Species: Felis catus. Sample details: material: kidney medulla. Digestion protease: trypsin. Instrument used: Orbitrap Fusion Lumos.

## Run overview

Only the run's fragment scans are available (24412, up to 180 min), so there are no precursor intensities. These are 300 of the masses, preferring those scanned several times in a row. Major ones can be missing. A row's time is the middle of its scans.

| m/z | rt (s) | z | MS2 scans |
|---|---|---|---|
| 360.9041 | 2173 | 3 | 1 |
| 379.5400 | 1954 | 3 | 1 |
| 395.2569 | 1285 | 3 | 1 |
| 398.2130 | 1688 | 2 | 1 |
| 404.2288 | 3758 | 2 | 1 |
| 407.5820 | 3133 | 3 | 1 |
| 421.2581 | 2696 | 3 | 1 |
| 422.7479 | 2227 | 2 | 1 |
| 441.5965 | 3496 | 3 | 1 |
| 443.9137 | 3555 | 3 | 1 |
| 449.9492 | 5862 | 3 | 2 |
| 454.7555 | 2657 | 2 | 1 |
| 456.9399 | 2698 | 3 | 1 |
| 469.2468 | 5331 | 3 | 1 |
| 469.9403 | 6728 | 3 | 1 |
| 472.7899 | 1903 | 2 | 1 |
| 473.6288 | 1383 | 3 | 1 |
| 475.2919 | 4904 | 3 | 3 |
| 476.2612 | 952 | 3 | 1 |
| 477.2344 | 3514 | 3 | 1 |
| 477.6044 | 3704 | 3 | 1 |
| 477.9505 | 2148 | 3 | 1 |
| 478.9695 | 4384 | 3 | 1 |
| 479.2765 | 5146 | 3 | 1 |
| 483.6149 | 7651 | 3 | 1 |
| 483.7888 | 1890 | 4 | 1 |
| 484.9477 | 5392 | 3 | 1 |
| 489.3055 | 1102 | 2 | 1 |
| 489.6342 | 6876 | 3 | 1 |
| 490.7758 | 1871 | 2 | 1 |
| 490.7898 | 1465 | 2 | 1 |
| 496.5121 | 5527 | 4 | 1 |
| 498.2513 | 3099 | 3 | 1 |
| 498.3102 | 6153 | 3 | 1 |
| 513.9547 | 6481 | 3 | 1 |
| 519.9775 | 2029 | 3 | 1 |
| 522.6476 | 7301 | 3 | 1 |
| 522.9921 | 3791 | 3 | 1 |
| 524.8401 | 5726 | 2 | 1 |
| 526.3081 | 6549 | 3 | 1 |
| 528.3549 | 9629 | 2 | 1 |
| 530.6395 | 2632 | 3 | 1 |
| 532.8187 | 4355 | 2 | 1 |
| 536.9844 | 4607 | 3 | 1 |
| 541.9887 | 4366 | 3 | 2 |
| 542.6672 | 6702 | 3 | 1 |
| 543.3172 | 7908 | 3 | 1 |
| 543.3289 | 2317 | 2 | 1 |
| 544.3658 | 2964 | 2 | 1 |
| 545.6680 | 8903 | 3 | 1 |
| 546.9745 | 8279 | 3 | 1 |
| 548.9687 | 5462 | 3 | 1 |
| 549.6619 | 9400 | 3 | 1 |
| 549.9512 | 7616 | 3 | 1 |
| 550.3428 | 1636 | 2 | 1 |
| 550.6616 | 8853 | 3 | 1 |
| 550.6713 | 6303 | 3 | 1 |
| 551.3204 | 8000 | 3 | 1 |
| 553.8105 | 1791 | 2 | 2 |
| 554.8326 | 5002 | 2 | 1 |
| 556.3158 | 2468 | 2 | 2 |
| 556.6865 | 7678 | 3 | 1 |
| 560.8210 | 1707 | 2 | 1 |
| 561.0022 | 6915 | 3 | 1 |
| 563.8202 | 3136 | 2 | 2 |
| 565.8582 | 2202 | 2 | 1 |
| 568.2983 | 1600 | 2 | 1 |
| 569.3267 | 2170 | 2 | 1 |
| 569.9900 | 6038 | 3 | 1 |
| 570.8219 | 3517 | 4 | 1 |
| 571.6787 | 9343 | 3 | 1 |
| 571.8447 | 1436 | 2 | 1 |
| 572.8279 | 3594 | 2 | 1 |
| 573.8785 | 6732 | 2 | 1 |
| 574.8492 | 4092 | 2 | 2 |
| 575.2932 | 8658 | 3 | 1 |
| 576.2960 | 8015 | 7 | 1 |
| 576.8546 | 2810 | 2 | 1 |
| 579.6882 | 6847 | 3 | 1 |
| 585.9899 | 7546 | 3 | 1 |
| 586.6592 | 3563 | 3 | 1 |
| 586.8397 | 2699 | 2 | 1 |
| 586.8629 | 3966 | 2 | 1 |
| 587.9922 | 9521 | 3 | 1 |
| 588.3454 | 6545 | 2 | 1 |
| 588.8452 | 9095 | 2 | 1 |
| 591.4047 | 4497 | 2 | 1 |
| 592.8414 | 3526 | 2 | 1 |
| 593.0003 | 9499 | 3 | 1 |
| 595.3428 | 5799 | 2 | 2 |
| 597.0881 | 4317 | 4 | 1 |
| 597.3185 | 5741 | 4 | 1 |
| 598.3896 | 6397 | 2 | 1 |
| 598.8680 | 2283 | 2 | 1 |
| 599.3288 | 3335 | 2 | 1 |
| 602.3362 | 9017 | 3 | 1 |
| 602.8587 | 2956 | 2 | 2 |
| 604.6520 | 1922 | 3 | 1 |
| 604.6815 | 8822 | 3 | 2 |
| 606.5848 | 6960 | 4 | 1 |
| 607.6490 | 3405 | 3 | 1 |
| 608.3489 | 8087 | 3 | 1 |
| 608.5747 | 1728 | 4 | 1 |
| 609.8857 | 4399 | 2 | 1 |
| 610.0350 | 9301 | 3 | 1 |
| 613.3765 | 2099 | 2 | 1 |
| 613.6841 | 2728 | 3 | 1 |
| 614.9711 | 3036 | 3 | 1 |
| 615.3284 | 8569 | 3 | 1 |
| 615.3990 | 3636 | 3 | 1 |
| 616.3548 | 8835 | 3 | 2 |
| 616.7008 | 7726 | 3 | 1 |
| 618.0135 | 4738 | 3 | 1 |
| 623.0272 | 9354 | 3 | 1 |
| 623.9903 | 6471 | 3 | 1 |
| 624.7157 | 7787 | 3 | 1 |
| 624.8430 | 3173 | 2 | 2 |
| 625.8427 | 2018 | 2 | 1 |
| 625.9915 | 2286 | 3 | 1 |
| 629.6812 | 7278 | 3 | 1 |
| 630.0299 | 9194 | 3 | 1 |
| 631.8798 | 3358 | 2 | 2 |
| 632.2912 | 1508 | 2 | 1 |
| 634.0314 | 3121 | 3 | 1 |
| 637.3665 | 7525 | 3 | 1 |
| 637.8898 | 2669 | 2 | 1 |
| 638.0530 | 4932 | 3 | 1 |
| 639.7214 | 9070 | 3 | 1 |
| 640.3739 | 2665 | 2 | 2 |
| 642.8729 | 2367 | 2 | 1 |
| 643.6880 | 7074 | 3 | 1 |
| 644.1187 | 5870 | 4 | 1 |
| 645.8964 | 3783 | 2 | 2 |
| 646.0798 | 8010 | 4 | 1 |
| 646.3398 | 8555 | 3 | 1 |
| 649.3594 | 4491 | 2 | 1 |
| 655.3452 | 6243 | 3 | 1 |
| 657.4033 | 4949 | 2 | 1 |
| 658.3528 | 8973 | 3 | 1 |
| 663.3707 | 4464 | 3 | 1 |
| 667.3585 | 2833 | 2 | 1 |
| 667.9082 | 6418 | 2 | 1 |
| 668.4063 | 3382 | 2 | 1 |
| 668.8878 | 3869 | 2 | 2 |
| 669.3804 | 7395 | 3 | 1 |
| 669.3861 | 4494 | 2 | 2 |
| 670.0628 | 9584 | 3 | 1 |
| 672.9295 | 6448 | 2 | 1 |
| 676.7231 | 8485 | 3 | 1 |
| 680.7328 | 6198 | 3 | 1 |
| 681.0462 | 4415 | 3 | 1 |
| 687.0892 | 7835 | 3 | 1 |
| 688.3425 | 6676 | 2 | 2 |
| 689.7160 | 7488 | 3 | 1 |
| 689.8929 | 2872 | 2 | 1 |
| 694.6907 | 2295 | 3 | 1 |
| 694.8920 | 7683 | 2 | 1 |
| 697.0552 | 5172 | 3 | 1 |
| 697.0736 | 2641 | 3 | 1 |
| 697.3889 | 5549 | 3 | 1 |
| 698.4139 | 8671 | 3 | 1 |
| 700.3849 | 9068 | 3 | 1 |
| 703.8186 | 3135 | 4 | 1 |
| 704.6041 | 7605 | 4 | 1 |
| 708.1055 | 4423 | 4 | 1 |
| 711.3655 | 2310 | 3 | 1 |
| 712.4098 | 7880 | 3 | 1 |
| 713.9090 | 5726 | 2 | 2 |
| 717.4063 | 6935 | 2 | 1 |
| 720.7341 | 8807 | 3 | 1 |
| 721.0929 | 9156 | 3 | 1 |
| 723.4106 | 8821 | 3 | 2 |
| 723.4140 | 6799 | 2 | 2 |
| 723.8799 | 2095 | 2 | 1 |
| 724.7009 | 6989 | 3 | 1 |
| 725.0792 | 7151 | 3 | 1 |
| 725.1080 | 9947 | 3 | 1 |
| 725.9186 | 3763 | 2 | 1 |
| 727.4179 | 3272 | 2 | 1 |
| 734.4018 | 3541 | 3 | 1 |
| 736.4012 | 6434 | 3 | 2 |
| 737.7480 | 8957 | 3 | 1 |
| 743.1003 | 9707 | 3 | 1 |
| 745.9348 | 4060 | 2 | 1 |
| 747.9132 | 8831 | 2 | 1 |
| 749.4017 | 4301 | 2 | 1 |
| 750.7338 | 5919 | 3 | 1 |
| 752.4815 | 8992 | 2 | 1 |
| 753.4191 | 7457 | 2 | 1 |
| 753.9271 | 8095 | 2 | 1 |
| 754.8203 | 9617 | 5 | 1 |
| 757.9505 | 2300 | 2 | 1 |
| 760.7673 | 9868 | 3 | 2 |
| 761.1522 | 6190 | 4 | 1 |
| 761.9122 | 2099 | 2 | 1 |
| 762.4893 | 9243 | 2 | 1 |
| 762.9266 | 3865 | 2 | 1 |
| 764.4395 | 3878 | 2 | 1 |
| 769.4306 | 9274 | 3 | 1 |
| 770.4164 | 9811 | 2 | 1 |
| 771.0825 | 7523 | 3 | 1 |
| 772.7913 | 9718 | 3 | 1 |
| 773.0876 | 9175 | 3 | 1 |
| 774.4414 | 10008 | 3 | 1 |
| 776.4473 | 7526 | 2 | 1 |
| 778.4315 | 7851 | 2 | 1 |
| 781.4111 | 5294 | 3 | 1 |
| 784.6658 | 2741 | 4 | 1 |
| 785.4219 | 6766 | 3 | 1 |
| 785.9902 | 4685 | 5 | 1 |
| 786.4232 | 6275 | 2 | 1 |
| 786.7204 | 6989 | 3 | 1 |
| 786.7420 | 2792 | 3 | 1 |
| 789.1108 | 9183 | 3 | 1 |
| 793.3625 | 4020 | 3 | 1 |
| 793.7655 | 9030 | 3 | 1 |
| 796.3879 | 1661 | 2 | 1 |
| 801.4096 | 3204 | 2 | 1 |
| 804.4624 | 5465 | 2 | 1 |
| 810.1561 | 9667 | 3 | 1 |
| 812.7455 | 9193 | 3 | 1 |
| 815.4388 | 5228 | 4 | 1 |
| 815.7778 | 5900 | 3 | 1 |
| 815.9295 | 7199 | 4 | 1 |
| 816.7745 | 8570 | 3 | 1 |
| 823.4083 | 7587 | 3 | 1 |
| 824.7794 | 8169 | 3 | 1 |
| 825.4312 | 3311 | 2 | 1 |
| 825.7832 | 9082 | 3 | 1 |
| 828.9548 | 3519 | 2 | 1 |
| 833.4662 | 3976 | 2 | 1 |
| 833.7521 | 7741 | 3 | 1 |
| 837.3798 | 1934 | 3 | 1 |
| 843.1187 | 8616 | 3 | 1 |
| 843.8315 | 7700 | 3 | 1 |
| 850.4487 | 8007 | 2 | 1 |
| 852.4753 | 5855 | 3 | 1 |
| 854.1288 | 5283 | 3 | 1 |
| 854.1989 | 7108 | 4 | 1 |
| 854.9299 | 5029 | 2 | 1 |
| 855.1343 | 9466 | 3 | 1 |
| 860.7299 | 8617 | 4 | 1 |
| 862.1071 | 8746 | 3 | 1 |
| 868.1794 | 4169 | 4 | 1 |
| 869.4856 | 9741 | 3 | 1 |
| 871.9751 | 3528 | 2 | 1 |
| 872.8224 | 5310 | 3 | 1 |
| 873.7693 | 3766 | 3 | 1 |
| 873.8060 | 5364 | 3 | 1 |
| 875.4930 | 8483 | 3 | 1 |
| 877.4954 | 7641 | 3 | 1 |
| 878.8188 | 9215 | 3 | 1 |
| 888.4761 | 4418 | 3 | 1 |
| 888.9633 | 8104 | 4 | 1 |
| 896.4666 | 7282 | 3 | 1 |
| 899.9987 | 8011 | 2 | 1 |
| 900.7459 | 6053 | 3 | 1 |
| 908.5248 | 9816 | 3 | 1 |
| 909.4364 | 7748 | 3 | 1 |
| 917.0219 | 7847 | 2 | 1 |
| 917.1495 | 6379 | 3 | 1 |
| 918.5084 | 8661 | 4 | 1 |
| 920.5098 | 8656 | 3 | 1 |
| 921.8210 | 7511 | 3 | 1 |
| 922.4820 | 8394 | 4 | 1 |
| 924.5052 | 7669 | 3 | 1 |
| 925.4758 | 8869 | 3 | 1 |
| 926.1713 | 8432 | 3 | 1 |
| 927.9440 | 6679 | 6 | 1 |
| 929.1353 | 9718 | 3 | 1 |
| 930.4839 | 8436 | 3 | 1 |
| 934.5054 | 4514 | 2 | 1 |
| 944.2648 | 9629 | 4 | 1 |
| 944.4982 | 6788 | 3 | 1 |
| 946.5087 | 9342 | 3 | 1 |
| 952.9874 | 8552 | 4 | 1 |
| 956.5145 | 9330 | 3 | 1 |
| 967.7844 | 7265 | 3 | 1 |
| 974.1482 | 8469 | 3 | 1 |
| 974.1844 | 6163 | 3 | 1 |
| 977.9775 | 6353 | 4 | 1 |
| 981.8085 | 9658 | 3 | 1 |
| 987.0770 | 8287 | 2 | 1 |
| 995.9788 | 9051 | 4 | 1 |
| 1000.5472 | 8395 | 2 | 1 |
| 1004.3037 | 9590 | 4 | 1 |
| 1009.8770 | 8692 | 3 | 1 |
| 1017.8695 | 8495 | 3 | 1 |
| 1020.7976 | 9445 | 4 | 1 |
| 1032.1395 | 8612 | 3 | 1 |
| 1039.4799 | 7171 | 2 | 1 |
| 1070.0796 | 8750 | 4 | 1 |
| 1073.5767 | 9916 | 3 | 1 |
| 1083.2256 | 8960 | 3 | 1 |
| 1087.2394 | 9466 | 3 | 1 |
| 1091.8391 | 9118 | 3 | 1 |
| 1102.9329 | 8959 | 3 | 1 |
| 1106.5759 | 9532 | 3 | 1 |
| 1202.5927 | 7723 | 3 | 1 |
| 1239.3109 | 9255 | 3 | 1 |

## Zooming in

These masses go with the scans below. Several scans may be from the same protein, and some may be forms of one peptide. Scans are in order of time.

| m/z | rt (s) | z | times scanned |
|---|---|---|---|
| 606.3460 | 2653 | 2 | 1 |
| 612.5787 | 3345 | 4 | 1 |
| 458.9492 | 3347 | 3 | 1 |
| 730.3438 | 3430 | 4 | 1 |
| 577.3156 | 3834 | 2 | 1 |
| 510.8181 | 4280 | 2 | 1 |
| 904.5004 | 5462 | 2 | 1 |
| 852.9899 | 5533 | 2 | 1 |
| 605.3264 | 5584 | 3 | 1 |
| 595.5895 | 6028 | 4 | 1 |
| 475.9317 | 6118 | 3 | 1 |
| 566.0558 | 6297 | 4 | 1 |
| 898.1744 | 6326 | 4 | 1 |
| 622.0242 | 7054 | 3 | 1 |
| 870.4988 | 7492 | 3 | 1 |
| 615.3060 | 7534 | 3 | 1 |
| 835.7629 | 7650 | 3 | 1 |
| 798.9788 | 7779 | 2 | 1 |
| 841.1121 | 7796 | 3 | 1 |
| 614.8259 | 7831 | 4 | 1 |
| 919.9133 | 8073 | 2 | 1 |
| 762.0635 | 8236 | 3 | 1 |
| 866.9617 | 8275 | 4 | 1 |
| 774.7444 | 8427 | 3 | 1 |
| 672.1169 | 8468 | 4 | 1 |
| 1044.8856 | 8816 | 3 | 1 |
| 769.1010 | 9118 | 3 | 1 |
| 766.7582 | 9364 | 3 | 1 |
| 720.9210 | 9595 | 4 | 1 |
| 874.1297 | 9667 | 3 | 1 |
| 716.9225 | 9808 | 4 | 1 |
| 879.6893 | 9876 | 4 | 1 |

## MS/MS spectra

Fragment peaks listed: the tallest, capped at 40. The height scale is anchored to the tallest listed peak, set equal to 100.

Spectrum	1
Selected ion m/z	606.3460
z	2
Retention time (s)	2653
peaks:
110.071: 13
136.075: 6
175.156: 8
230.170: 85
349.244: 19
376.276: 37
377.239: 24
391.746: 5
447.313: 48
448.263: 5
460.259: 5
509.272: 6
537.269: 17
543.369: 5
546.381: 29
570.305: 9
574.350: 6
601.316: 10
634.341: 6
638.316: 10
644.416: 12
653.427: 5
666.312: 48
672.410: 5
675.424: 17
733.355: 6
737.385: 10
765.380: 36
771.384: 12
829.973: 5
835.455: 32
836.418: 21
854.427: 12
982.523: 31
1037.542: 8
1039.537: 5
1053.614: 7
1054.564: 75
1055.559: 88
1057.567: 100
Assignment: (tmt)-FPSM(ox)GAK(tmt)
Certainty: long shot
Protein: C2H2-type domain-containing protein (EGR4, A0ABI7XBA1), if the peptide is right
Peak assignments: 230.170: whole tag, 349.244: a1, 376.276: y1, 377.239: b1, 447.313: y2, 574.350: precursor-64^2, 634.341: y4-17, 737.385: a5, 765.380: b5, 835.455: y6, 836.418: b6

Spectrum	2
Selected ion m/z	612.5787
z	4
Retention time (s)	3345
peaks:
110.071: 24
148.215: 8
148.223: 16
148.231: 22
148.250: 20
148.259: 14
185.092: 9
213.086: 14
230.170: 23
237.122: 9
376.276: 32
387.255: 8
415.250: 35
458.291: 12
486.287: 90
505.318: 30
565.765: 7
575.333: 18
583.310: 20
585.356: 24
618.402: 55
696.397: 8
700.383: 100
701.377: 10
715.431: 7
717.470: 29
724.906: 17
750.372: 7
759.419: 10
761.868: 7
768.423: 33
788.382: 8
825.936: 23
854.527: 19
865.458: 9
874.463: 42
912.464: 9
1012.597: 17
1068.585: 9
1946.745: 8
Assignment: (tmt)-GGAAVDPDSGLEHSAHVLEK(tmt)
Certainty: near certain
Protein: Poly [ADP-ribose] polymerase (PARP1, A0ABI7WKR3)
Peak assignments: 110.071: imm H, 185.092: internal DP-28, 213.086: internal DP, 230.170: whole tag, 376.276: y1, 387.255: a3, 415.250: b3, 458.291: a4, 486.287: b4, 505.318: y2, 575.333: y8^2, 583.310: y14^3, 585.356: b5, 618.402: y3, 696.397: y10^2, 700.383: b6, 717.470: y4, 724.906: y11^2, 759.419: y12-18^2, 761.868: b14^2, 768.423: y12^2, 788.382: b15-18^2, 825.936: y13^2, 854.527: y5, 865.458: y14-18^2, 874.463: y14^2, 912.464: b8, 1012.597: y7

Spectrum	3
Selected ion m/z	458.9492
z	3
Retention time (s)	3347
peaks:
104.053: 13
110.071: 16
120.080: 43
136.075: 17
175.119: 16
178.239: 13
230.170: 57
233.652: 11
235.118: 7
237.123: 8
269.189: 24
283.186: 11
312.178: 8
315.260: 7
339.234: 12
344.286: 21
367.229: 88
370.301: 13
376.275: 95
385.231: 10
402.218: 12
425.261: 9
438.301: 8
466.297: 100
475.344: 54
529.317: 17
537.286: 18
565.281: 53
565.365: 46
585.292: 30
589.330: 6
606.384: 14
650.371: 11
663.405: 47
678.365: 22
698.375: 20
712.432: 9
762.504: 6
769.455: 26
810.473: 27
Assignment: (tmt)-HVVFGMVK(tmt)
Certainty: near certain
Protein: Peptidyl-prolyl cis-trans isomerase A (PPIA, Q8HXS3)
Peak assignments: 104.053: imm M, 110.071: imm H, 120.080: imm F, 230.170: whole tag, 233.652: b2^2, 283.186: b3^2, 339.234: a1, 367.229: b1, 376.275: y1, 385.231: b5^2, 438.301: a2, 466.297: b2, 475.344: y2, 565.365: b3, 606.384: y3, 663.405: y4, 712.432: b4, 769.455: b5, 810.473: y5
Another precursor seems to contribute: (tmt)-DGYILC(cam)LHR/3 at m/z 459.25, with 175.119: y1, 312.178: y2, 402.218: b2, 425.261: y3, 565.281: b3, 585.292: y4, 678.365: b4, 698.375: y5

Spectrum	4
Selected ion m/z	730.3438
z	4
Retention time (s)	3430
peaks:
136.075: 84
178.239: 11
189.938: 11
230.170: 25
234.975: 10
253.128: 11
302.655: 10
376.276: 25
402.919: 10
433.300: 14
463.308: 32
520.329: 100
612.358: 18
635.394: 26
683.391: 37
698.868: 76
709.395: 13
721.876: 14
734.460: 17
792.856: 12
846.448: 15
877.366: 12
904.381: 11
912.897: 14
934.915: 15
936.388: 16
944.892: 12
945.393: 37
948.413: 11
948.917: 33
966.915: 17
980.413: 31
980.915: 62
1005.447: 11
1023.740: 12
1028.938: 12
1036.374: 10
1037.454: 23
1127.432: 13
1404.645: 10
Assignment: (tmt)-M(ox)LADSPPQDHSC(cam)C(cam)SGALYYGSK(tmt)
Certainty: very likely
Protein: Inter-alpha-trypsin inhibitor heavy chain 2 (ITIH2, A0ABI7Y5K4)
Peak assignments: 136.075: imm Y, 230.170: whole tag, 376.276: y1, 463.308: y2, 520.329: y3, 612.358: b4-64, 683.391: y4, 792.856: b12^2, 846.448: y5, 936.388: b15-17^2, 944.892: b15^2, 980.413: b16^2, 980.915: b16^2+i

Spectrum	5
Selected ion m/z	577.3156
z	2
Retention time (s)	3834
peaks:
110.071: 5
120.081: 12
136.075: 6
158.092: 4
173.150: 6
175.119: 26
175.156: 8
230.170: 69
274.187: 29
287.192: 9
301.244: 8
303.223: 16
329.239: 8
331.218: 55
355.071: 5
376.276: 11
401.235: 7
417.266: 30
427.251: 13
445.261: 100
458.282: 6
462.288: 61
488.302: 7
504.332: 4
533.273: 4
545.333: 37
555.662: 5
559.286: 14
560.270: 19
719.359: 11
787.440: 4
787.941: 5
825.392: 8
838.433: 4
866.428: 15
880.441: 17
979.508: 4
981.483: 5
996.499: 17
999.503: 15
Assignment: (tmt)-VETC(cam)FLR
Certainty: very likely
Protein: Fibrillin 1 (FBN1, A0ABI7XLN5)
Peak assignments: 120.081: imm F, 158.092: y1-17, 175.119: y1, 230.170: whole tag, 301.244: a1, 329.239: b1, 458.282: b2, 719.359: b4, 825.392: y6, 838.433: a5, 866.428: b5, 979.508: b6

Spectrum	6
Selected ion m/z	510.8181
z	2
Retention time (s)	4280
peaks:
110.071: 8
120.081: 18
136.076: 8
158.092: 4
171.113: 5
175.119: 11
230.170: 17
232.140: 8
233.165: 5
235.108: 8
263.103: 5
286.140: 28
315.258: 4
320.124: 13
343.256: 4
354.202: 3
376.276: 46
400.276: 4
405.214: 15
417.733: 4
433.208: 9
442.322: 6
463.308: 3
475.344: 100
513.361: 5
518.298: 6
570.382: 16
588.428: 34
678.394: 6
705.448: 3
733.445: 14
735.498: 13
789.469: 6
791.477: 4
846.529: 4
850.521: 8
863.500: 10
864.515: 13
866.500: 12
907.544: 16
Assignment: IGDFIVK(tmt)
Certainty: very likely
Protein: Sorbitol dehydrogenase (SORD, A0ABI8A7R5)
Peak assignments: 120.081: imm F, 171.113: b2, 230.170: whole tag, 235.108: internal DF-28, 263.103: internal DF, 286.140: b3, 320.124: internal GDF, 376.276: y1, 405.214: a4, 433.208: b4, 475.344: y2, 588.428: y3, 735.498: y4, 850.521: y5, 907.544: y6

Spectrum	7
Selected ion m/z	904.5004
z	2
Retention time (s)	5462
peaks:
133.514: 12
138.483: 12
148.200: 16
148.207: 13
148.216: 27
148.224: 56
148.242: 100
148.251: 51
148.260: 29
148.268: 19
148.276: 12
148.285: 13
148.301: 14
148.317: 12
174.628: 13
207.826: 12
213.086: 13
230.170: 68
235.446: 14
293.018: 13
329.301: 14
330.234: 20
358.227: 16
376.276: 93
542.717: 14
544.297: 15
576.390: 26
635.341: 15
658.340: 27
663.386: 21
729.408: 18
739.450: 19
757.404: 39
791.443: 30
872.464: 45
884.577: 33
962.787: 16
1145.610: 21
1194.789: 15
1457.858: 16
Assignment: (tmt)-QGENVFLQATDK(tmt)
Certainty: near certain
Protein: Adiponectin A (ADIA, A0A3B0IPC1)
Peak assignments: 230.170: whole tag, 330.234: a1, 358.227: b1, 376.276: y1, 544.297: b3, 658.340: b4, 663.386: y4, 729.408: a5, 757.404: b5, 791.443: y5, 1145.610: b8

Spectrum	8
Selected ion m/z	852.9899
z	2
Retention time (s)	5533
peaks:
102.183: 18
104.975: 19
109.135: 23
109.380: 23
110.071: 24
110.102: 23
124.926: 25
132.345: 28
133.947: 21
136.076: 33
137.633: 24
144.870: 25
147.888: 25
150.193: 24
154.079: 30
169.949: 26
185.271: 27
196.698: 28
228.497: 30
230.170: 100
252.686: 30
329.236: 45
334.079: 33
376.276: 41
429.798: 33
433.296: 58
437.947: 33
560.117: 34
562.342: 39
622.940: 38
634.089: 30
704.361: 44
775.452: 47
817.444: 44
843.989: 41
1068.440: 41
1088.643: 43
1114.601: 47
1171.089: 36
Assignment: (tmt)-VC(cam)QSLINLDGK(tmt)
Certainty: near certain
Protein: Phosphatidylinositol-4,5-bisphosphate 4-phosphatase (PIP4P2, A0ABI7XYY1)
Peak assignments: 230.170: whole tag, 329.236: b1, 376.276: y1, 433.296: y2, 704.361: b4, 775.452: y5, 817.444: b5, 843.989: precursor-18^2, 1088.643: y8

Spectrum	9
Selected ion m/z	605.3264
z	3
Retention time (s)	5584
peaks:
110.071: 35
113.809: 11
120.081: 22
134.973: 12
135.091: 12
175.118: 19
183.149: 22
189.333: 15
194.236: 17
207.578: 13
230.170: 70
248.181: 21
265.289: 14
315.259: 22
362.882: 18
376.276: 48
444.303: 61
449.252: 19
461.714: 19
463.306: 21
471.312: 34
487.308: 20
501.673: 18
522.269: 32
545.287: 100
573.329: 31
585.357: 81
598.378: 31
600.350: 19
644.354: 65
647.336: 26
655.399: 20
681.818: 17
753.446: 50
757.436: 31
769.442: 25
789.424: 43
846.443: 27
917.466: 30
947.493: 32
Assignment: (tmt)-TLPGGNQC(cam)IVPIC(cam)R
Certainty: near certain
Protein: Fibrillin 1 (FBN1, A0ABI7XLN5)
Peak assignments: 175.118: y1, 230.170: whole tag, 444.303: b2, 545.287: y4, 598.378: b4, 644.354: y5, 655.399: b5, 757.436: y6, 769.442: b6, 917.466: y7

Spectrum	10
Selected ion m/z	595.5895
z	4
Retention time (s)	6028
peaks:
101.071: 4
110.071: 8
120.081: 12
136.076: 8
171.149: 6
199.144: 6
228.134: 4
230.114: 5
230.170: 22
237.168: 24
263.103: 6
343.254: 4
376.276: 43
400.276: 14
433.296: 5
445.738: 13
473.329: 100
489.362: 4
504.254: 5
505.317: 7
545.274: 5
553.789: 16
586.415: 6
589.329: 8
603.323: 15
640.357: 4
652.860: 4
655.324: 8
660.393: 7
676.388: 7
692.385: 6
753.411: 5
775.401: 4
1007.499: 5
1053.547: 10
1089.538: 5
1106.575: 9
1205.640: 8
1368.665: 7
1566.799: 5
Assignment: VVNNSPRPQNVVFDVQIPK(tmt)
Certainty: very likely
Protein: Inter-alpha-trypsin inhibitor heavy chain 2 (ITIH2, A0ABI7Y5K4)
Peak assignments: 101.071: imm Q, 120.081: imm F, 171.149: a2, 199.144: b2, 228.134: internal VQ, 230.170: whole tag, 237.168: y2^2, 263.103: internal FD, 376.276: y1, 473.329: y2, 545.274: b10-17^2, 553.789: b10^2, 586.415: y3, 603.323: b11^2, 652.860: b12^2, 692.385: internal PRPQNV, 1089.538: b10-17, 1106.575: b10, 1205.640: b11, 1566.799: b14

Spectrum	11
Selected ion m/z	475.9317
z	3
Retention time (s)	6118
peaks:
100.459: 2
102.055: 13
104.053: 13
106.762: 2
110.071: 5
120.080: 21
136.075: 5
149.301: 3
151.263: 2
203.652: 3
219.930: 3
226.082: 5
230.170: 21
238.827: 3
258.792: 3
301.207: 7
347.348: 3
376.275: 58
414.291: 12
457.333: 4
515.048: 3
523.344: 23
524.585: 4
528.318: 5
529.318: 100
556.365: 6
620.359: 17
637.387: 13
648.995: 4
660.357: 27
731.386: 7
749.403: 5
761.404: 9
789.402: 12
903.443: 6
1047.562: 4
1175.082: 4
Assignment: (tmt)-ALDMENFK(tmt)
Certainty: near certain
Protein: Inter-alpha-trypsin inhibitor heavy chain 2 (ITIH2, A0ABI7Y5K4)
Peak assignments: 102.055: imm E, 104.053: imm M, 120.080: imm F, 230.170: whole tag, 301.207: b1, 376.275: y1, 414.291: b2, 523.344: y2, 529.318: b3, 620.359: y3-17, 637.387: y3, 660.357: b4, 749.403: y4-17, 761.404: a5, 789.402: b5, 903.443: b6

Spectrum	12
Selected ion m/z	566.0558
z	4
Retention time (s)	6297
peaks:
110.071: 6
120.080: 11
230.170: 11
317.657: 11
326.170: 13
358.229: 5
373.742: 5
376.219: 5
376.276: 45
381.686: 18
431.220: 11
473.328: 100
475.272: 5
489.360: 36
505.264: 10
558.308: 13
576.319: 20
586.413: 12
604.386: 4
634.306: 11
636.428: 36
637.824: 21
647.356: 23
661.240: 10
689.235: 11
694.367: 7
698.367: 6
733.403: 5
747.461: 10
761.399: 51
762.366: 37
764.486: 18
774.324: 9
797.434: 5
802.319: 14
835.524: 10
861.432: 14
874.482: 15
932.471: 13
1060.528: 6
Assignment: (tmt)-ASSTANLIFEDC(cam)HIPK(tmt)
Certainty: near certain
Protein: short-chain acyl-CoA dehydrogenase (ACADS, A0ABI7YVR7)
Peak assignments: 110.071: imm H, 120.080: imm F, 230.170: whole tag, 376.276: y1, 473.328: y2, 475.272: b3, 558.308: b4-18, 576.319: b4, 586.413: y3, 637.824: y8^2, 647.356: b5, 694.367: y9^2, 733.403: a6, 761.399: b6, 874.482: b7

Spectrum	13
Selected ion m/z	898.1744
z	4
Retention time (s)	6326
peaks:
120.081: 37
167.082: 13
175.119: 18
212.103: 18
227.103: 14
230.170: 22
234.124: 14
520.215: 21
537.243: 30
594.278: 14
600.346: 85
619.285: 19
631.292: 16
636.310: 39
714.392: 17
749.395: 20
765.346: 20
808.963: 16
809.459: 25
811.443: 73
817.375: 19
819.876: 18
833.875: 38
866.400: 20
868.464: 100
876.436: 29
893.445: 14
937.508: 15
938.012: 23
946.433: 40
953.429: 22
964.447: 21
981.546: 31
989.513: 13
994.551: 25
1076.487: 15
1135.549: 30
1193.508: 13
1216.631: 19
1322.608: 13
Assignment: QDHGVVISGPSEDPDMAGGHGPYSFALGPNPTVQR
Certainty: very likely
Protein: Cadherin domain-containing protein (CDH16, A0ABI7W4K3)
Peak assignments: 120.081: imm F, 175.119: y1, 212.103: internal PN, 520.215: b5-17, 537.243: b5, 600.346: y5, 619.285: b6-17, 636.310: b6, 714.392: y6, 749.395: b7, 811.443: y7, 868.464: y8, 893.445: b9, 981.546: y9

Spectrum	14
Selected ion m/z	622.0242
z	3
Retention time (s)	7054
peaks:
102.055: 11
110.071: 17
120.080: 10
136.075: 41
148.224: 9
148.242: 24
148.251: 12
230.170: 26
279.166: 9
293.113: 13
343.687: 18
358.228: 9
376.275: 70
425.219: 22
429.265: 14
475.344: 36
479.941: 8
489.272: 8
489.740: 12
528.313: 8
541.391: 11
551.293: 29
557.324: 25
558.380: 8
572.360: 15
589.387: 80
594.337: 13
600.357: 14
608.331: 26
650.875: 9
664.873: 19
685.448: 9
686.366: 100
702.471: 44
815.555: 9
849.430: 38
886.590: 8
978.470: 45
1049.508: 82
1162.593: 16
Assignment: (tmt)-QAQEYEALLNVK(tmt)
Certainty: near certain
Protein: IF rod domain-containing protein (KRT18, A0ABI8AM73)
Peak assignments: 102.055: imm E, 136.075: imm Y, 230.170: whole tag, 293.113: internal EY, 358.228: b1, 376.275: y1, 429.265: b2, 475.344: y2, 557.324: b3, 572.360: y3-17, 589.387: y3, 685.448: y4-17, 686.366: b4, 702.471: y4, 815.555: y5, 849.430: b5, 886.590: y6, 978.470: b6, 1049.508: b7, 1162.593: b8

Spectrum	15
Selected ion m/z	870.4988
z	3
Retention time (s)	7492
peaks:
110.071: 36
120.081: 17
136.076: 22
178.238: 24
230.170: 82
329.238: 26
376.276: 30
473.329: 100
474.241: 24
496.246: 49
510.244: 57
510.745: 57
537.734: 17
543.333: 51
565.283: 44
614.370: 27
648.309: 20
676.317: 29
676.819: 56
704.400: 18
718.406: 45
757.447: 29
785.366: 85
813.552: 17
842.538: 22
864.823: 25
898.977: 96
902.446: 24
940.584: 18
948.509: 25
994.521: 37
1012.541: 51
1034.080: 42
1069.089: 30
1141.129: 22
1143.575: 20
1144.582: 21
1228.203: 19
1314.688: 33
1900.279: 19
Assignment: (tmt)-VVN(deam)NSPRPQNVVFDVQIPK(tmt)
Certainty: very likely
Protein: Inter-alpha-trypsin inhibitor heavy chain 2 (ITIH2, A0ABI7Y5K4)
Peak assignments: 120.081: imm F, 230.170: whole tag, 329.238: b1, 376.276: y1, 473.329: y2, 543.333: b3, 864.823: precursor-17^3, 898.977: b14^2, 948.509: b15^2, 1012.541: b16^2, 1034.080: y16^2, 1069.089: b17^2, 1141.129: y18^2

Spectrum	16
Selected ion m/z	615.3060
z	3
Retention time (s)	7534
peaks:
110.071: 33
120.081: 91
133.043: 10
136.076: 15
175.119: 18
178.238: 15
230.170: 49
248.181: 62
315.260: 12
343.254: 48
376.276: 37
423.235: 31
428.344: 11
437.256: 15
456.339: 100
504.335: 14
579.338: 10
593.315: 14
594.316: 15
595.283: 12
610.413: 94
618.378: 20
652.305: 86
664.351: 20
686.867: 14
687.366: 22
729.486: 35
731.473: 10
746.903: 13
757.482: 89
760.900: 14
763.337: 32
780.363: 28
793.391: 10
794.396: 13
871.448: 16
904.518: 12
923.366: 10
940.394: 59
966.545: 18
Assignment: (tmt)-IIPGFM(ox)C(cam)QGGDFTR
Certainty: near certain
Protein: Peptidyl-prolyl cis-trans isomerase A (PPIA, Q8HXS3)
Peak assignments: 120.081: imm F, 133.043: imm C(cam), 175.119: y1, 230.170: whole tag, 315.260: a1, 343.254: b1, 423.235: y3, 428.344: a2, 456.339: b2, 595.283: y5, 610.413: b4, 652.305: y6, 729.486: a5, 757.482: b5, 763.337: y7-17, 780.363: y7, 904.518: b6, 923.366: y8-17, 940.394: y8

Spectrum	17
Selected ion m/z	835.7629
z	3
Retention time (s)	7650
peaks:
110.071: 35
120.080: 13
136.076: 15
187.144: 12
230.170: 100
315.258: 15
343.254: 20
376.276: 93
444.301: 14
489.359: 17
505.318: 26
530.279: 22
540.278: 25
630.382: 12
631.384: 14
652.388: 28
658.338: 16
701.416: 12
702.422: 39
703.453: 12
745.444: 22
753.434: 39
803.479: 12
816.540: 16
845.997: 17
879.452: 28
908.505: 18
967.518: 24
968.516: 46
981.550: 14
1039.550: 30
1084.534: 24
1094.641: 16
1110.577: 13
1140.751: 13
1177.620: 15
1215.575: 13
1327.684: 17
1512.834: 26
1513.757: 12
Assignment: TTTHVPLELGQIMDSETFEK(tmt)
Certainty: near certain
Protein: CAAX prenyl protease (ZMPSTE24, A0ABI8AC98)
Peak assignments: 110.071: imm H, 120.080: imm F, 230.170: whole tag, 376.276: y1, 505.318: y2, 540.278: b5, 652.388: y3, 753.434: y4, 879.452: b8, 1084.534: y7, 1177.620: b11, 1215.575: y8

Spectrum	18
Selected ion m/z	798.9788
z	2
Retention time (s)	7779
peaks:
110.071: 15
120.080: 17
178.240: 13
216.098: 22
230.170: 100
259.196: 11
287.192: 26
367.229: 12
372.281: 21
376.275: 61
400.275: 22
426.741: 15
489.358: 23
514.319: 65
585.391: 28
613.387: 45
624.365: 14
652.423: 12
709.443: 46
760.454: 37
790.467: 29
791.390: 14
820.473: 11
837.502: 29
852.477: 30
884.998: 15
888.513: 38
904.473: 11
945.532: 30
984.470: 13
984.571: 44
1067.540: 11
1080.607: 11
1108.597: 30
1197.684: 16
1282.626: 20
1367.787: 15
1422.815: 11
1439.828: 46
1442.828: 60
Assignment: (tmt)-GINVFQGYLK(tmt)
Certainty: near certain
Protein: Long-chain-fatty-acid--CoA ligase (ACSL5, A0ABI7W132)
Peak assignments: 120.080: imm F, 230.170: whole tag, 259.196: a1, 287.192: b1, 372.281: a2, 376.275: y1, 400.275: b2, 489.358: y2, 514.319: b3, 585.391: a4, 613.387: b4, 652.423: y3, 709.443: y4, 760.454: b5, 790.467: precursor-17^2, 820.473: y5-17, 837.502: y5, 888.513: b6, 945.532: b7, 984.571: y6, 1080.607: a8, 1108.597: b8, 1197.684: y8

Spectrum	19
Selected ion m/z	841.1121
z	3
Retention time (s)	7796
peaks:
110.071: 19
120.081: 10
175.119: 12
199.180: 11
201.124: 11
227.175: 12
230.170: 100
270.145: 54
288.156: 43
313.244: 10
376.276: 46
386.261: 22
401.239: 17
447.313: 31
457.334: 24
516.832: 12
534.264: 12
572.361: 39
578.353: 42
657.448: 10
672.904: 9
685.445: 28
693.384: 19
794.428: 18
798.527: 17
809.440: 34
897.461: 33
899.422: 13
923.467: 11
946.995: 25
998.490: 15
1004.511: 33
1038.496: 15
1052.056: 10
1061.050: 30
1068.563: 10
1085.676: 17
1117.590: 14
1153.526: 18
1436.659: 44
Assignment: SSILLDVK(tmt)PWDDETDMAK(tmt)
Certainty: near certain
Protein: Elongation factor 1-beta (EEF1B2, A0ABI7ZC41)
Peak assignments: 199.180: internal IL-28, 201.124: internal SI, 227.175: internal IL, 230.170: whole tag, 270.145: b3-18, 288.156: b3, 376.276: y1, 401.239: b4, 447.313: y2, 457.334: internal VK(tmt), 572.361: internal DVK(tmt), 578.353: y3, 685.445: internal LDVK(tmt), 693.384: y4, 794.428: y5, 897.461: y11^2, 923.467: y6, 946.995: y12^2, 1004.511: y13^2, 1038.496: y7, 1061.050: y14^2, 1085.676: b8, 1117.590: y15^2, 1153.526: y8, 1436.659: y10

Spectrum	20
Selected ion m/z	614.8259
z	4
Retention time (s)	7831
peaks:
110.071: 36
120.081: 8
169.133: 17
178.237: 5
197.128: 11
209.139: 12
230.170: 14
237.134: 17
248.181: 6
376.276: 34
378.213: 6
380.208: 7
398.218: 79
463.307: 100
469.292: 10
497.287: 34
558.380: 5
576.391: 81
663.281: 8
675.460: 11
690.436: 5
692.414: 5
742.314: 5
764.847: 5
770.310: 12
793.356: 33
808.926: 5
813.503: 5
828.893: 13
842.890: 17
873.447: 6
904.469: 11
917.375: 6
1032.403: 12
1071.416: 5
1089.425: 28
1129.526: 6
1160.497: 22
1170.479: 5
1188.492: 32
Assignment: FLHVPDTFDGHFDGVPVLSK(tmt)
Certainty: near certain
Protein: Inter-alpha-trypsin inhibitor heavy chain 2 (ITIH2, A0ABI7Y5K4)
Peak assignments: 110.071: imm H, 120.081: imm F, 169.133: internal VP-28, 197.128: internal VP, 209.139: internal HV-28, 230.170: whole tag, 237.134: internal HV, 376.276: y1, 380.208: b3-18, 398.218: b3, 463.307: y2, 469.292: a4, 497.287: b4, 558.380: y3-18, 576.391: y3, 675.460: y4, 764.847: b13^2, 793.356: b14^2, 842.890: b15^2, 1129.526: b10

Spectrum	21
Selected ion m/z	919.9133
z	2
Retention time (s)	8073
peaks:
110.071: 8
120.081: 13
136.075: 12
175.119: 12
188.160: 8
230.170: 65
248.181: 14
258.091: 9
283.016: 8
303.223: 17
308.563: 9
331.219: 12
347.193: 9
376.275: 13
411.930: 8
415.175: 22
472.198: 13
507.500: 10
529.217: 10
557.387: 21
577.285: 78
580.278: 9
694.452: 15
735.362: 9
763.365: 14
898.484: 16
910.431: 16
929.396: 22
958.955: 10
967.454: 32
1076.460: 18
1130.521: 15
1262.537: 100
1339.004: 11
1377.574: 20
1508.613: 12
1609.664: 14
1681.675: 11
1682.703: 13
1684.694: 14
Assignment: (tmt)-TMDWFGYYGGPC(cam)R
Certainty: near certain
Protein: 4-hydroxy-2-oxoglutarate aldolase 1 (HOGA1, A0ABI7Y8B5)
Peak assignments: 120.081: imm F, 136.075: imm Y, 175.119: y1, 230.170: whole tag, 258.091: internal PC(cam), 303.223: a1, 331.219: b1, 415.175: y3-17, 472.198: y4-17, 529.217: y5-17, 577.285: b3, 763.365: b4, 910.431: b5, 929.396: y8, 967.454: b6, 1076.460: y9, 1130.521: b7, 1262.537: y10, 1377.574: y11, 1508.613: y12

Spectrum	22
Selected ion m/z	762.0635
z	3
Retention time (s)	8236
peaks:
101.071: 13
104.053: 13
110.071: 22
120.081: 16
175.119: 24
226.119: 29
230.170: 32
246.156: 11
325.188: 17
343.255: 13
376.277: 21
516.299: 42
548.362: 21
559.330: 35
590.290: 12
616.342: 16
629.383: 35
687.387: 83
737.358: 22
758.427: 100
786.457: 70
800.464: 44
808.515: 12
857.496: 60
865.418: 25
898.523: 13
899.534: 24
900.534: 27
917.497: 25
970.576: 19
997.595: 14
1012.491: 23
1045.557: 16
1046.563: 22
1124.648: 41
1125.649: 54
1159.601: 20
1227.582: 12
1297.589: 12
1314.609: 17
Assignment: (tmt)-ATNIEVLSNTFQFTNEAR
Certainty: near certain
Protein: Cold shock domain containing E1 (CSDE1, A0ABI7YGP8)
Peak assignments: 101.071: imm Q, 120.081: imm F, 175.119: y1, 230.170: whole tag, 246.156: y2, 516.299: b3, 590.290: y5, 629.383: b4, 737.358: y6, 758.427: b5, 857.496: b6, 865.418: y7, 970.576: b7, 1012.491: y8, 1227.582: y10, 1297.589: y11-17, 1314.609: y11
Another precursor seems to contribute: (tmt)-LTDQVMQNPQVLAALQER/3 at m/z 761.75, with 559.330: b3, 616.342: y5, 687.387: b4, 786.457: b5, 800.464: y7, 899.534: y8, 917.497: b6, 1045.557: b7, 1124.648: y10, 1159.601: b8

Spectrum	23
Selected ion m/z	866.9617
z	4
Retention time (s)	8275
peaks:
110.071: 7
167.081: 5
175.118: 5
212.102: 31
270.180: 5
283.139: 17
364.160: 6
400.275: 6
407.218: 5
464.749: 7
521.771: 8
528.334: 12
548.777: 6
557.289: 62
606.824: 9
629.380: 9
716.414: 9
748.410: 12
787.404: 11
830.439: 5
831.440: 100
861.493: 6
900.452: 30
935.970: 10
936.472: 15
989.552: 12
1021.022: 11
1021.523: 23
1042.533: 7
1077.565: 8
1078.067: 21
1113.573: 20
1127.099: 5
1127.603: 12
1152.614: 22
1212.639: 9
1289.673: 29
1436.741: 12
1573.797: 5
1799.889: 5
Assignment: (tmt)-GIQTSDPNAVVIGLAPEHFHYQILNQAFR
Certainty: near certain
Protein: Haloacid dehalogenase-like hydrolase domain-containing protein 2 (HDHD2, A0ABI7XPW8)
Peak assignments: 110.071: imm H, 175.118: y1, 212.102: internal PN, 270.180: internal AVV, 283.139: internal PNA, 364.160: internal PEH, 400.275: b2, 528.334: b3, 629.380: b4, 716.414: b5, 748.410: y6, 787.404: y12^2, 831.440: b6, 861.493: y7, 900.452: y14^2, 935.970: y15^2, 936.472: y15^2+i, 989.552: y8, 1021.022: y17^2, 1021.523: y17^2+i, 1042.533: b8, 1077.565: y18^2, 1113.573: b9, 1127.099: y19^2, 1127.603: y19^2+i, 1152.614: y9, 1212.639: b10, 1289.673: y10, 1436.741: y11, 1573.797: y12, 1799.889: y14

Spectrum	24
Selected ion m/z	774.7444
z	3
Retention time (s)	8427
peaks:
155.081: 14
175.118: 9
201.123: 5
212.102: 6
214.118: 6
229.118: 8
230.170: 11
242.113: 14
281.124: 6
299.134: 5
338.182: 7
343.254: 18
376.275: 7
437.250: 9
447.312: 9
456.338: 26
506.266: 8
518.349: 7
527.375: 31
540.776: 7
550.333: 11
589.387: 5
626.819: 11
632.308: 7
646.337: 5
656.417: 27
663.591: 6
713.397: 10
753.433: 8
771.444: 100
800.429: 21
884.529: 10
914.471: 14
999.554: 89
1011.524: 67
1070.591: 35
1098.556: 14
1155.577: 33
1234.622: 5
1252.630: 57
Assignment: (tmt)-LLAEDLDAPGSPNSYIVYR
Certainty: near certain
Protein: Cadherin domain-containing protein (CDH16, A0ABI7W4K3)
Peak assignments: 155.081: internal PG, 175.118: y1, 201.123: internal DL-28, 212.102: internal PN, 229.118: internal DL, 230.170: whole tag, 242.113: internal PGS, 281.124: internal SPN-18, 299.134: internal SPN, 338.182: y2, 343.254: b1, 437.250: y3, 456.338: b2, 506.266: y8^2, 527.375: b3, 540.776: y9-18^2, 550.333: y4, 626.819: y11^2, 656.417: b4, 713.397: y5, 753.433: b5-18, 771.444: b5, 800.429: y6, 884.529: b6, 914.471: y7, 999.554: b7, 1011.524: y8, 1070.591: b8, 1098.556: y9, 1155.577: y10, 1234.622: y11-18, 1252.630: y11

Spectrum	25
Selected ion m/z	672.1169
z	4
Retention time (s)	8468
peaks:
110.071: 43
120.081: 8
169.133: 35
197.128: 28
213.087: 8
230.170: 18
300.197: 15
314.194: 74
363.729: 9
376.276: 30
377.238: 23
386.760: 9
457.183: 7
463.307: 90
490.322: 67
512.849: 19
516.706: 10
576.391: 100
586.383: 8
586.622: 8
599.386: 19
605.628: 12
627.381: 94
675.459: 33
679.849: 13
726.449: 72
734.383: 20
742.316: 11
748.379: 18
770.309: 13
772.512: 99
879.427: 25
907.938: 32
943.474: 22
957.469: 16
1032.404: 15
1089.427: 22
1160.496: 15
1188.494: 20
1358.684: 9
Against scan 20, this peptide measures about 229.16 Da heavier. Recurring here: that scan's y1, y2, y3 and y4. Moved by the same mass, divided by the ion's charge: that scan's b3 to 627.381, b4 to 726.449, b10 to 1358.684, b13^2 to 879.427, b14^2 to 907.938.
Assignment: (tmt)-FLHVPDTFDGHFDGVPVLSK(tmt)
Certainty: near certain
Protein: Inter-alpha-trypsin inhibitor heavy chain 2 (ITIH2, A0ABI7Y5K4)
Peak assignments: 110.071: imm H, 120.081: imm F, 169.133: internal VP-28, 197.128: internal VP, 213.087: internal PD, 230.170: whole tag, 314.194: b3^2, 363.729: b4^2, 376.276: y1, 377.238: b1, 386.760: y5^2, 457.183: internal FDGH, 463.307: y2, 490.322: b2, 576.391: y3, 586.622: b13^3, 599.386: a3, 605.628: b14^3, 627.381: b3, 675.459: y4, 679.849: b10^2, 726.449: b4, 748.379: b11^2, 772.512: y5, 879.427: b13^2, 907.938: b14^2, 957.469: b15^2, 1358.684: b10

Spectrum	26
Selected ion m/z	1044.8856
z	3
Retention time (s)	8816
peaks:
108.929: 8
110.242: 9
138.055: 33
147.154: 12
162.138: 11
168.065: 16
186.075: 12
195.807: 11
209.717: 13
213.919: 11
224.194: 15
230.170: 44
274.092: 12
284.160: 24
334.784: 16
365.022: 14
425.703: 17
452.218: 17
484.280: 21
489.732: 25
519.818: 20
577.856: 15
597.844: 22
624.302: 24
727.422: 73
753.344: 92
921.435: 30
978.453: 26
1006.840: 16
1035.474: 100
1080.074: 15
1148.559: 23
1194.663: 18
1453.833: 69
Assignment: (tmt)-FSC(cam)EPAGGLTSLTEPPK(tmt)GPGFGVQAGL
Certainty: very likely
Protein: NADH dehydrogenase [ubiquinone] flavoprotein 2, mitochondrial (NDUFV2, A0ABI7WAG3)
Peak assignments: 230.170: whole tag, 624.302: b3, 727.422: y13^2, 753.344: b4, 921.435: b6, 978.453: b7, 1035.474: b8, 1148.559: b9, 1453.833: y13

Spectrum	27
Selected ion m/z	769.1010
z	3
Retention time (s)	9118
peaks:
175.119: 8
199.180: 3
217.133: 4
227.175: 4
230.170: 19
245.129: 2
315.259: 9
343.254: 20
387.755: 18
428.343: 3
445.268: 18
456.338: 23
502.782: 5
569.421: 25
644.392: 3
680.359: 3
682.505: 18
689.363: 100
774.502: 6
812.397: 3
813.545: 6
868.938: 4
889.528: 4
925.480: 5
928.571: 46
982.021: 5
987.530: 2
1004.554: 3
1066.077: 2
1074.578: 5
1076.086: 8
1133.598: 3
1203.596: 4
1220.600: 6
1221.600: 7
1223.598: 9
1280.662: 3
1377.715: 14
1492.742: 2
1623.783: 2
Assignment: (tmt)-LIILMDPFEDDLK(tmt)ER
Certainty: near certain
Protein: Long-chain-fatty-acid--CoA ligase (ACSL5, A0ABI7W132)
Peak assignments: 175.119: y1, 199.180: internal II-28, 217.133: internal PF-28, 227.175: internal II, 230.170: whole tag, 245.129: internal PF, 315.259: a1, 343.254: b1, 387.755: y4^2, 428.343: a2, 445.268: y5^2, 456.338: b2, 502.782: y6^2, 569.421: b3, 644.392: y3-17, 680.359: y9-18^2, 682.505: b4, 689.363: y9^2, 774.502: y4, 812.397: y11^2, 813.545: b5, 868.938: y12^2, 889.528: y5, 925.480: y13^2, 928.571: b6, 982.021: y14^2, 987.530: y6-17, 1004.554: y6, 1133.598: y7, 1280.662: y8, 1377.715: y9, 1492.742: y10, 1623.783: y11

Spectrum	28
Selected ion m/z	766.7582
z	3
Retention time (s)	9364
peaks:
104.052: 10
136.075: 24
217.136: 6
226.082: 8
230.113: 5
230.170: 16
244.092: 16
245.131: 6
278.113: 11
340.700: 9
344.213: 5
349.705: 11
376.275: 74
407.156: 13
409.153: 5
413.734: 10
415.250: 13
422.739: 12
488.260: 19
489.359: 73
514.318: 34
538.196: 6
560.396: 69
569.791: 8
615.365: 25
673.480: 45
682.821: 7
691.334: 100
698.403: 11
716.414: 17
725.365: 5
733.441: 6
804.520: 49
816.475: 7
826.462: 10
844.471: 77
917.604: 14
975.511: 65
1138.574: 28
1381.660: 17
Assignment: (tmt)-NAVTTQMYNEIMLALK(tmt)
Certainty: near certain
Protein: Enoyl-CoA delta isomerase 2 (ECI2, A0ABI8A1W1)
Peak assignments: 104.052: imm M, 136.075: imm Y, 217.136: internal IM-28, 226.082: internal NE-18, 230.113: internal TQ, 230.170: whole tag, 244.092: internal NE, 245.131: internal IM, 278.113: internal YN, 344.213: b1, 376.275: y1, 407.156: internal YNE, 409.153: internal MYN, 415.250: b2, 489.359: y2, 514.318: b3, 538.196: internal MYNE, 560.396: y3, 615.365: b4, 673.480: y4, 698.403: b5-18, 716.414: b5, 804.520: y5, 816.475: a6, 826.462: b6-18, 844.471: b6, 917.604: y6, 975.511: b7, 1138.574: b8, 1381.660: b10

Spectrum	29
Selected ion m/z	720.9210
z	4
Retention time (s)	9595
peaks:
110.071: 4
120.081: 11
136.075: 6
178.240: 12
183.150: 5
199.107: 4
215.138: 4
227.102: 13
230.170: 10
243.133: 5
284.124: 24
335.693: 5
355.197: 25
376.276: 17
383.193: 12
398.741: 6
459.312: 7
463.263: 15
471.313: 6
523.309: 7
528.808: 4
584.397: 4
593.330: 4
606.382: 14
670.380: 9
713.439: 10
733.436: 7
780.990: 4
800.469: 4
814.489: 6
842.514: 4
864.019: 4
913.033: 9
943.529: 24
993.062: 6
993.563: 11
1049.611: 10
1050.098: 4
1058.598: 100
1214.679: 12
Assignment: (tmt)-LQLETEIEALK(tmt)EELLFM(ox)K(tmt)
Certainty: near certain
Protein: IF rod domain-containing protein (KRT18, A0ABI8AM73)
Peak assignments: 120.081: imm F, 230.170: whole tag, 335.693: y3^2, 376.276: y1, 459.312: y2-64, 471.313: b2, 523.309: y2, 584.397: b3, 606.382: y3-64, 670.380: y3, 713.439: b4, 814.489: b5, 864.019: b11^2, 913.033: y11^2, 943.529: b6, 993.062: b13^2, 993.563: b13^2+i, 1049.611: b14^2

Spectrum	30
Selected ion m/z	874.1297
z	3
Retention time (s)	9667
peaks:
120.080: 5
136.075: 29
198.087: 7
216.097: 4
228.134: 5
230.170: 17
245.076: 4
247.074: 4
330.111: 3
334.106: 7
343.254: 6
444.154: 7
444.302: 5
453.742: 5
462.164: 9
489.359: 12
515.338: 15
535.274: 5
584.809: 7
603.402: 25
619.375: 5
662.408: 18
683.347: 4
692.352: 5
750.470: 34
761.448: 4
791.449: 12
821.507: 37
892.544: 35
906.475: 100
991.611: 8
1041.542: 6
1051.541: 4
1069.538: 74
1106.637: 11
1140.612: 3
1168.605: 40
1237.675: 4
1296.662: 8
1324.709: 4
Assignment: (tmt)-ITAFEDYVQSMDVAAFNK(tmt)I
Certainty: near certain
Protein: Elongation factor 1-beta (EEF1B2, A0ABI7ZC41)
Peak assignments: 120.080: imm F, 136.075: imm Y, 198.087: internal QS-18, 216.097: internal QS, 228.134: internal VQ, 230.170: whole tag, 245.076: internal ED, 247.074: internal MD, 334.106: internal SMD, 343.254: b1, 444.302: b2, 462.164: internal QSMD, 489.359: y2, 515.338: b3, 603.402: y3, 619.375: internal FNK(tmt), 662.408: b4, 750.470: y4, 791.449: b5, 821.507: y5, 892.544: y6, 906.475: b6, 991.611: y7, 1041.542: a7, 1069.538: b7, 1106.637: y8, 1140.612: a8, 1168.605: b8, 1237.675: y9, 1296.662: b9, 1324.709: y10

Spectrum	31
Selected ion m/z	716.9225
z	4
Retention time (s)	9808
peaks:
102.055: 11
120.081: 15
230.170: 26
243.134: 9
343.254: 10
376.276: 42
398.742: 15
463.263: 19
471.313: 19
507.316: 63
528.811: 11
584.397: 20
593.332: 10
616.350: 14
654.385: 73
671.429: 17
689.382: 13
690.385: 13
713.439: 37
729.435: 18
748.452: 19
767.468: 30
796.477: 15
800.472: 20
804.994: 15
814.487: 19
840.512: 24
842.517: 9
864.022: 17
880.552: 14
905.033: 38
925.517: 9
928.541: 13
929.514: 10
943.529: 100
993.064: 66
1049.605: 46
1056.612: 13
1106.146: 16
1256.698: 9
Compared with scan 29, the neutral mass is about 15.99 Da lighter. The peaks in common include scan 29's b3, b4, b5, b6, b11^2, b13^2, b14^2 and y1. Shifted by that mass, divided by the ion's charge: that scan's y2 to 507.316, y3 to 654.385, y11^2 to 905.033.
Assignment: (tmt)-LQLETEIEALK(tmt)EELLFMK(tmt)
Certainty: near certain
Protein: IF rod domain-containing protein (KRT18, A0ABI8AM73)
Peak assignments: 102.055: imm E, 120.081: imm F, 230.170: whole tag, 243.134: internal LE, 343.254: b1, 376.276: y1, 471.313: b2, 507.316: y2, 584.397: b3, 616.350: internal K(tmt)EE, 654.385: y3, 671.429: internal EALK(tmt), 713.439: b4, 729.435: internal LK(tmt)EE, 748.452: y8^2, 767.468: y4, 796.477: b5-18, 804.994: y9^2, 814.487: b5, 840.512: y10^2, 864.022: b11^2, 880.552: y5, 905.033: y11^2, 925.517: b6-18, 928.541: b12^2, 943.529: b6, 993.064: b13^2, 1049.605: b14^2, 1056.612: b7, 1106.146: b15^2, 1256.698: b9

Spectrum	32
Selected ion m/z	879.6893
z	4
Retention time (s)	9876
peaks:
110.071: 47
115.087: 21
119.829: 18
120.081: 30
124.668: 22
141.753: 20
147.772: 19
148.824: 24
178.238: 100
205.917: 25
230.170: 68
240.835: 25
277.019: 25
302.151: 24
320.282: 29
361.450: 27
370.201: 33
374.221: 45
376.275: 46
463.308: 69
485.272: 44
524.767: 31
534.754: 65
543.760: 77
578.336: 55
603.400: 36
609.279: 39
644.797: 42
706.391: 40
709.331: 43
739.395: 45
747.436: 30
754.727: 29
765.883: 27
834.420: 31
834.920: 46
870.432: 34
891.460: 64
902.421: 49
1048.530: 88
Assignment: (tmt)-HSADVMSEMAQIAEALLQAGANPNMQDSK(tmt)
Certainty: very likely
Protein: Ankyrin repeat and FYVE domain containing 1 (ANKFY1, A0ABI7XGR6)
Peak assignments: 110.071: imm H, 230.170: whole tag, 370.201: b5^2, 376.275: y1, 463.308: y2, 524.767: y7^2, 534.754: b8-18^2, 543.760: b8^2, 578.336: y3, 609.279: b9^2, 644.797: b10^2, 706.391: y4, 739.395: b5, 870.432: b6, 1048.530: y7

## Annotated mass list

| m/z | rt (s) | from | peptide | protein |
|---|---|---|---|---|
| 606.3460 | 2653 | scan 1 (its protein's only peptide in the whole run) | (tmt)-FPSM(ox)GAK(tmt) (only a guess) | EGR4, if the peptide is right (rests on one peptide) |
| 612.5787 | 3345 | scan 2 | (tmt)-GGAAVDPDSGLEHSAHVLEK(tmt) | PARP1 |
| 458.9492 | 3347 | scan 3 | (tmt)-HVVFGMVK(tmt) | PPIA |
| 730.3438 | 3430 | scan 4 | (tmt)-M(ox)LADSPPQDHSC(cam)C(cam)SGALYYGSK(tmt) | ITIH2 |
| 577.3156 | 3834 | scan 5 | (tmt)-VETC(cam)FLR | FBN1 |
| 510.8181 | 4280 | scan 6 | IGDFIVK(tmt) | SORD |
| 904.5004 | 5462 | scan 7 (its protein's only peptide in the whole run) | (tmt)-QGENVFLQATDK(tmt) | ADIA (rests on one peptide) |
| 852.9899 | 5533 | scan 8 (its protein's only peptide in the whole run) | (tmt)-VC(cam)QSLINLDGK(tmt) | PIP4P2 (rests on one peptide) |
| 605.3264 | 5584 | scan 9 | (tmt)-TLPGGNQC(cam)IVPIC(cam)R | FBN1 |
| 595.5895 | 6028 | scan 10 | VVNNSPRPQNVVFDVQIPK(tmt) | ITIH2 |
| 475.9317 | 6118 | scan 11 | (tmt)-ALDMENFK(tmt) | ITIH2 |
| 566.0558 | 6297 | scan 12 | (tmt)-ASSTANLIFEDC(cam)HIPK(tmt) | ACADS |
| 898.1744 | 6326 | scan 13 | QDHGVVISGPSEDPDMAGGHGPYSFALGPNPTVQR | CDH16 |
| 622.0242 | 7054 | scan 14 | (tmt)-QAQEYEALLNVK(tmt) | KRT18 |
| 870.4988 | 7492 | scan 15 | (tmt)-VVN(deam)NSPRPQNVVFDVQIPK(tmt) | ITIH2 |
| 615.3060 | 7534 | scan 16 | (tmt)-IIPGFM(ox)C(cam)QGGDFTR | PPIA |
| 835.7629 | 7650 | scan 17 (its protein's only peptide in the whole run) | TTTHVPLELGQIMDSETFEK(tmt) | ZMPSTE24 (rests on one peptide) |
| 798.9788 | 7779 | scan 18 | (tmt)-GINVFQGYLK(tmt) | ACSL5 |
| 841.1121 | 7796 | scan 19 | SSILLDVK(tmt)PWDDETDMAK(tmt) | EEF1B2 |
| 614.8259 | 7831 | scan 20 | FLHVPDTFDGHFDGVPVLSK(tmt) | ITIH2 |
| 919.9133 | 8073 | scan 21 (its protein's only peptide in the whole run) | (tmt)-TMDWFGYYGGPC(cam)R | HOGA1 (rests on one peptide) |
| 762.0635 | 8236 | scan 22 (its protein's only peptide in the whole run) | (tmt)-ATNIEVLSNTFQFTNEAR | CSDE1 (rests on one peptide) |
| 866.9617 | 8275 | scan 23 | (tmt)-GIQTSDPNAVVIGLAPEHFHYQILNQAFR | HDHD2 |
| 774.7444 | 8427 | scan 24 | (tmt)-LLAEDLDAPGSPNSYIVYR | CDH16 |
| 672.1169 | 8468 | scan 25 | (tmt)-FLHVPDTFDGHFDGVPVLSK(tmt) | ITIH2 |
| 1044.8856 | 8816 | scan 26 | (tmt)-FSC(cam)EPAGGLTSLTEPPK(tmt)GPGFGVQAGL | NDUFV2 |
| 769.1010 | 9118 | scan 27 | (tmt)-LIILMDPFEDDLK(tmt)ER | ACSL5 |
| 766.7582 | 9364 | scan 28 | (tmt)-NAVTTQMYNEIMLALK(tmt) | ECI2 |
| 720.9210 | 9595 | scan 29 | (tmt)-LQLETEIEALK(tmt)EELLFM(ox)K(tmt) | KRT18 |
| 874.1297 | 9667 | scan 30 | (tmt)-ITAFEDYVQSMDVAAFNK(tmt)I | EEF1B2 |
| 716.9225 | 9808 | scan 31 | (tmt)-LQLETEIEALK(tmt)EELLFMK(tmt) | KRT18 |
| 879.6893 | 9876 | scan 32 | (tmt)-HSADVMSEMAQIAEALLQAGANPNMQDSK(tmt) | ANKFY1 |

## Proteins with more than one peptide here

- Scans 3 and 16: 2 peptides of Peptidyl-prolyl cis-trans isomerase A (PPIA, Q8HXS3). These scans cover residues 56-69 and 126-133 of its 164 residues.
- Scans 4, 10, 11, 15, 20 and 25: 4 peptides of Inter-alpha-trypsin inhibitor heavy chain 2 (ITIH2, A0ABI7Y5K4). These scans cover residues 94-112, 159-166, 223-242 and 639-660 of its 946 residues.
- Scans 5 and 9: 2 peptides of Fibrillin 1 (FBN1, A0ABI7XLN5). These scans cover residues 73-86 and 955-961 of its 2871 residues.
- Scans 13 and 24: 2 peptides of Cadherin domain-containing protein (CDH16, A0ABI7W4K3). These scans cover residues 358-376 and 680-714 of its 829 residues.
- Scans 14, 29 and 31: 2 peptides of IF rod domain-containing protein (KRT18, A0ABI8AM73). These scans cover residues 197-214 and 359-370 of its 430 residues.
- Scans 18 and 27: 2 peptides of Long-chain-fatty-acid--CoA ligase (ACSL5, A0ABI7W132). These scans cover residues 261-275 and 550-559 of its 736 residues.
- Scans 19 and 30: 2 peptides of Elongation factor 1-beta (EEF1B2, A0ABI7ZC41). These scans cover residues 140-157 and 207-225 of its 225 residues.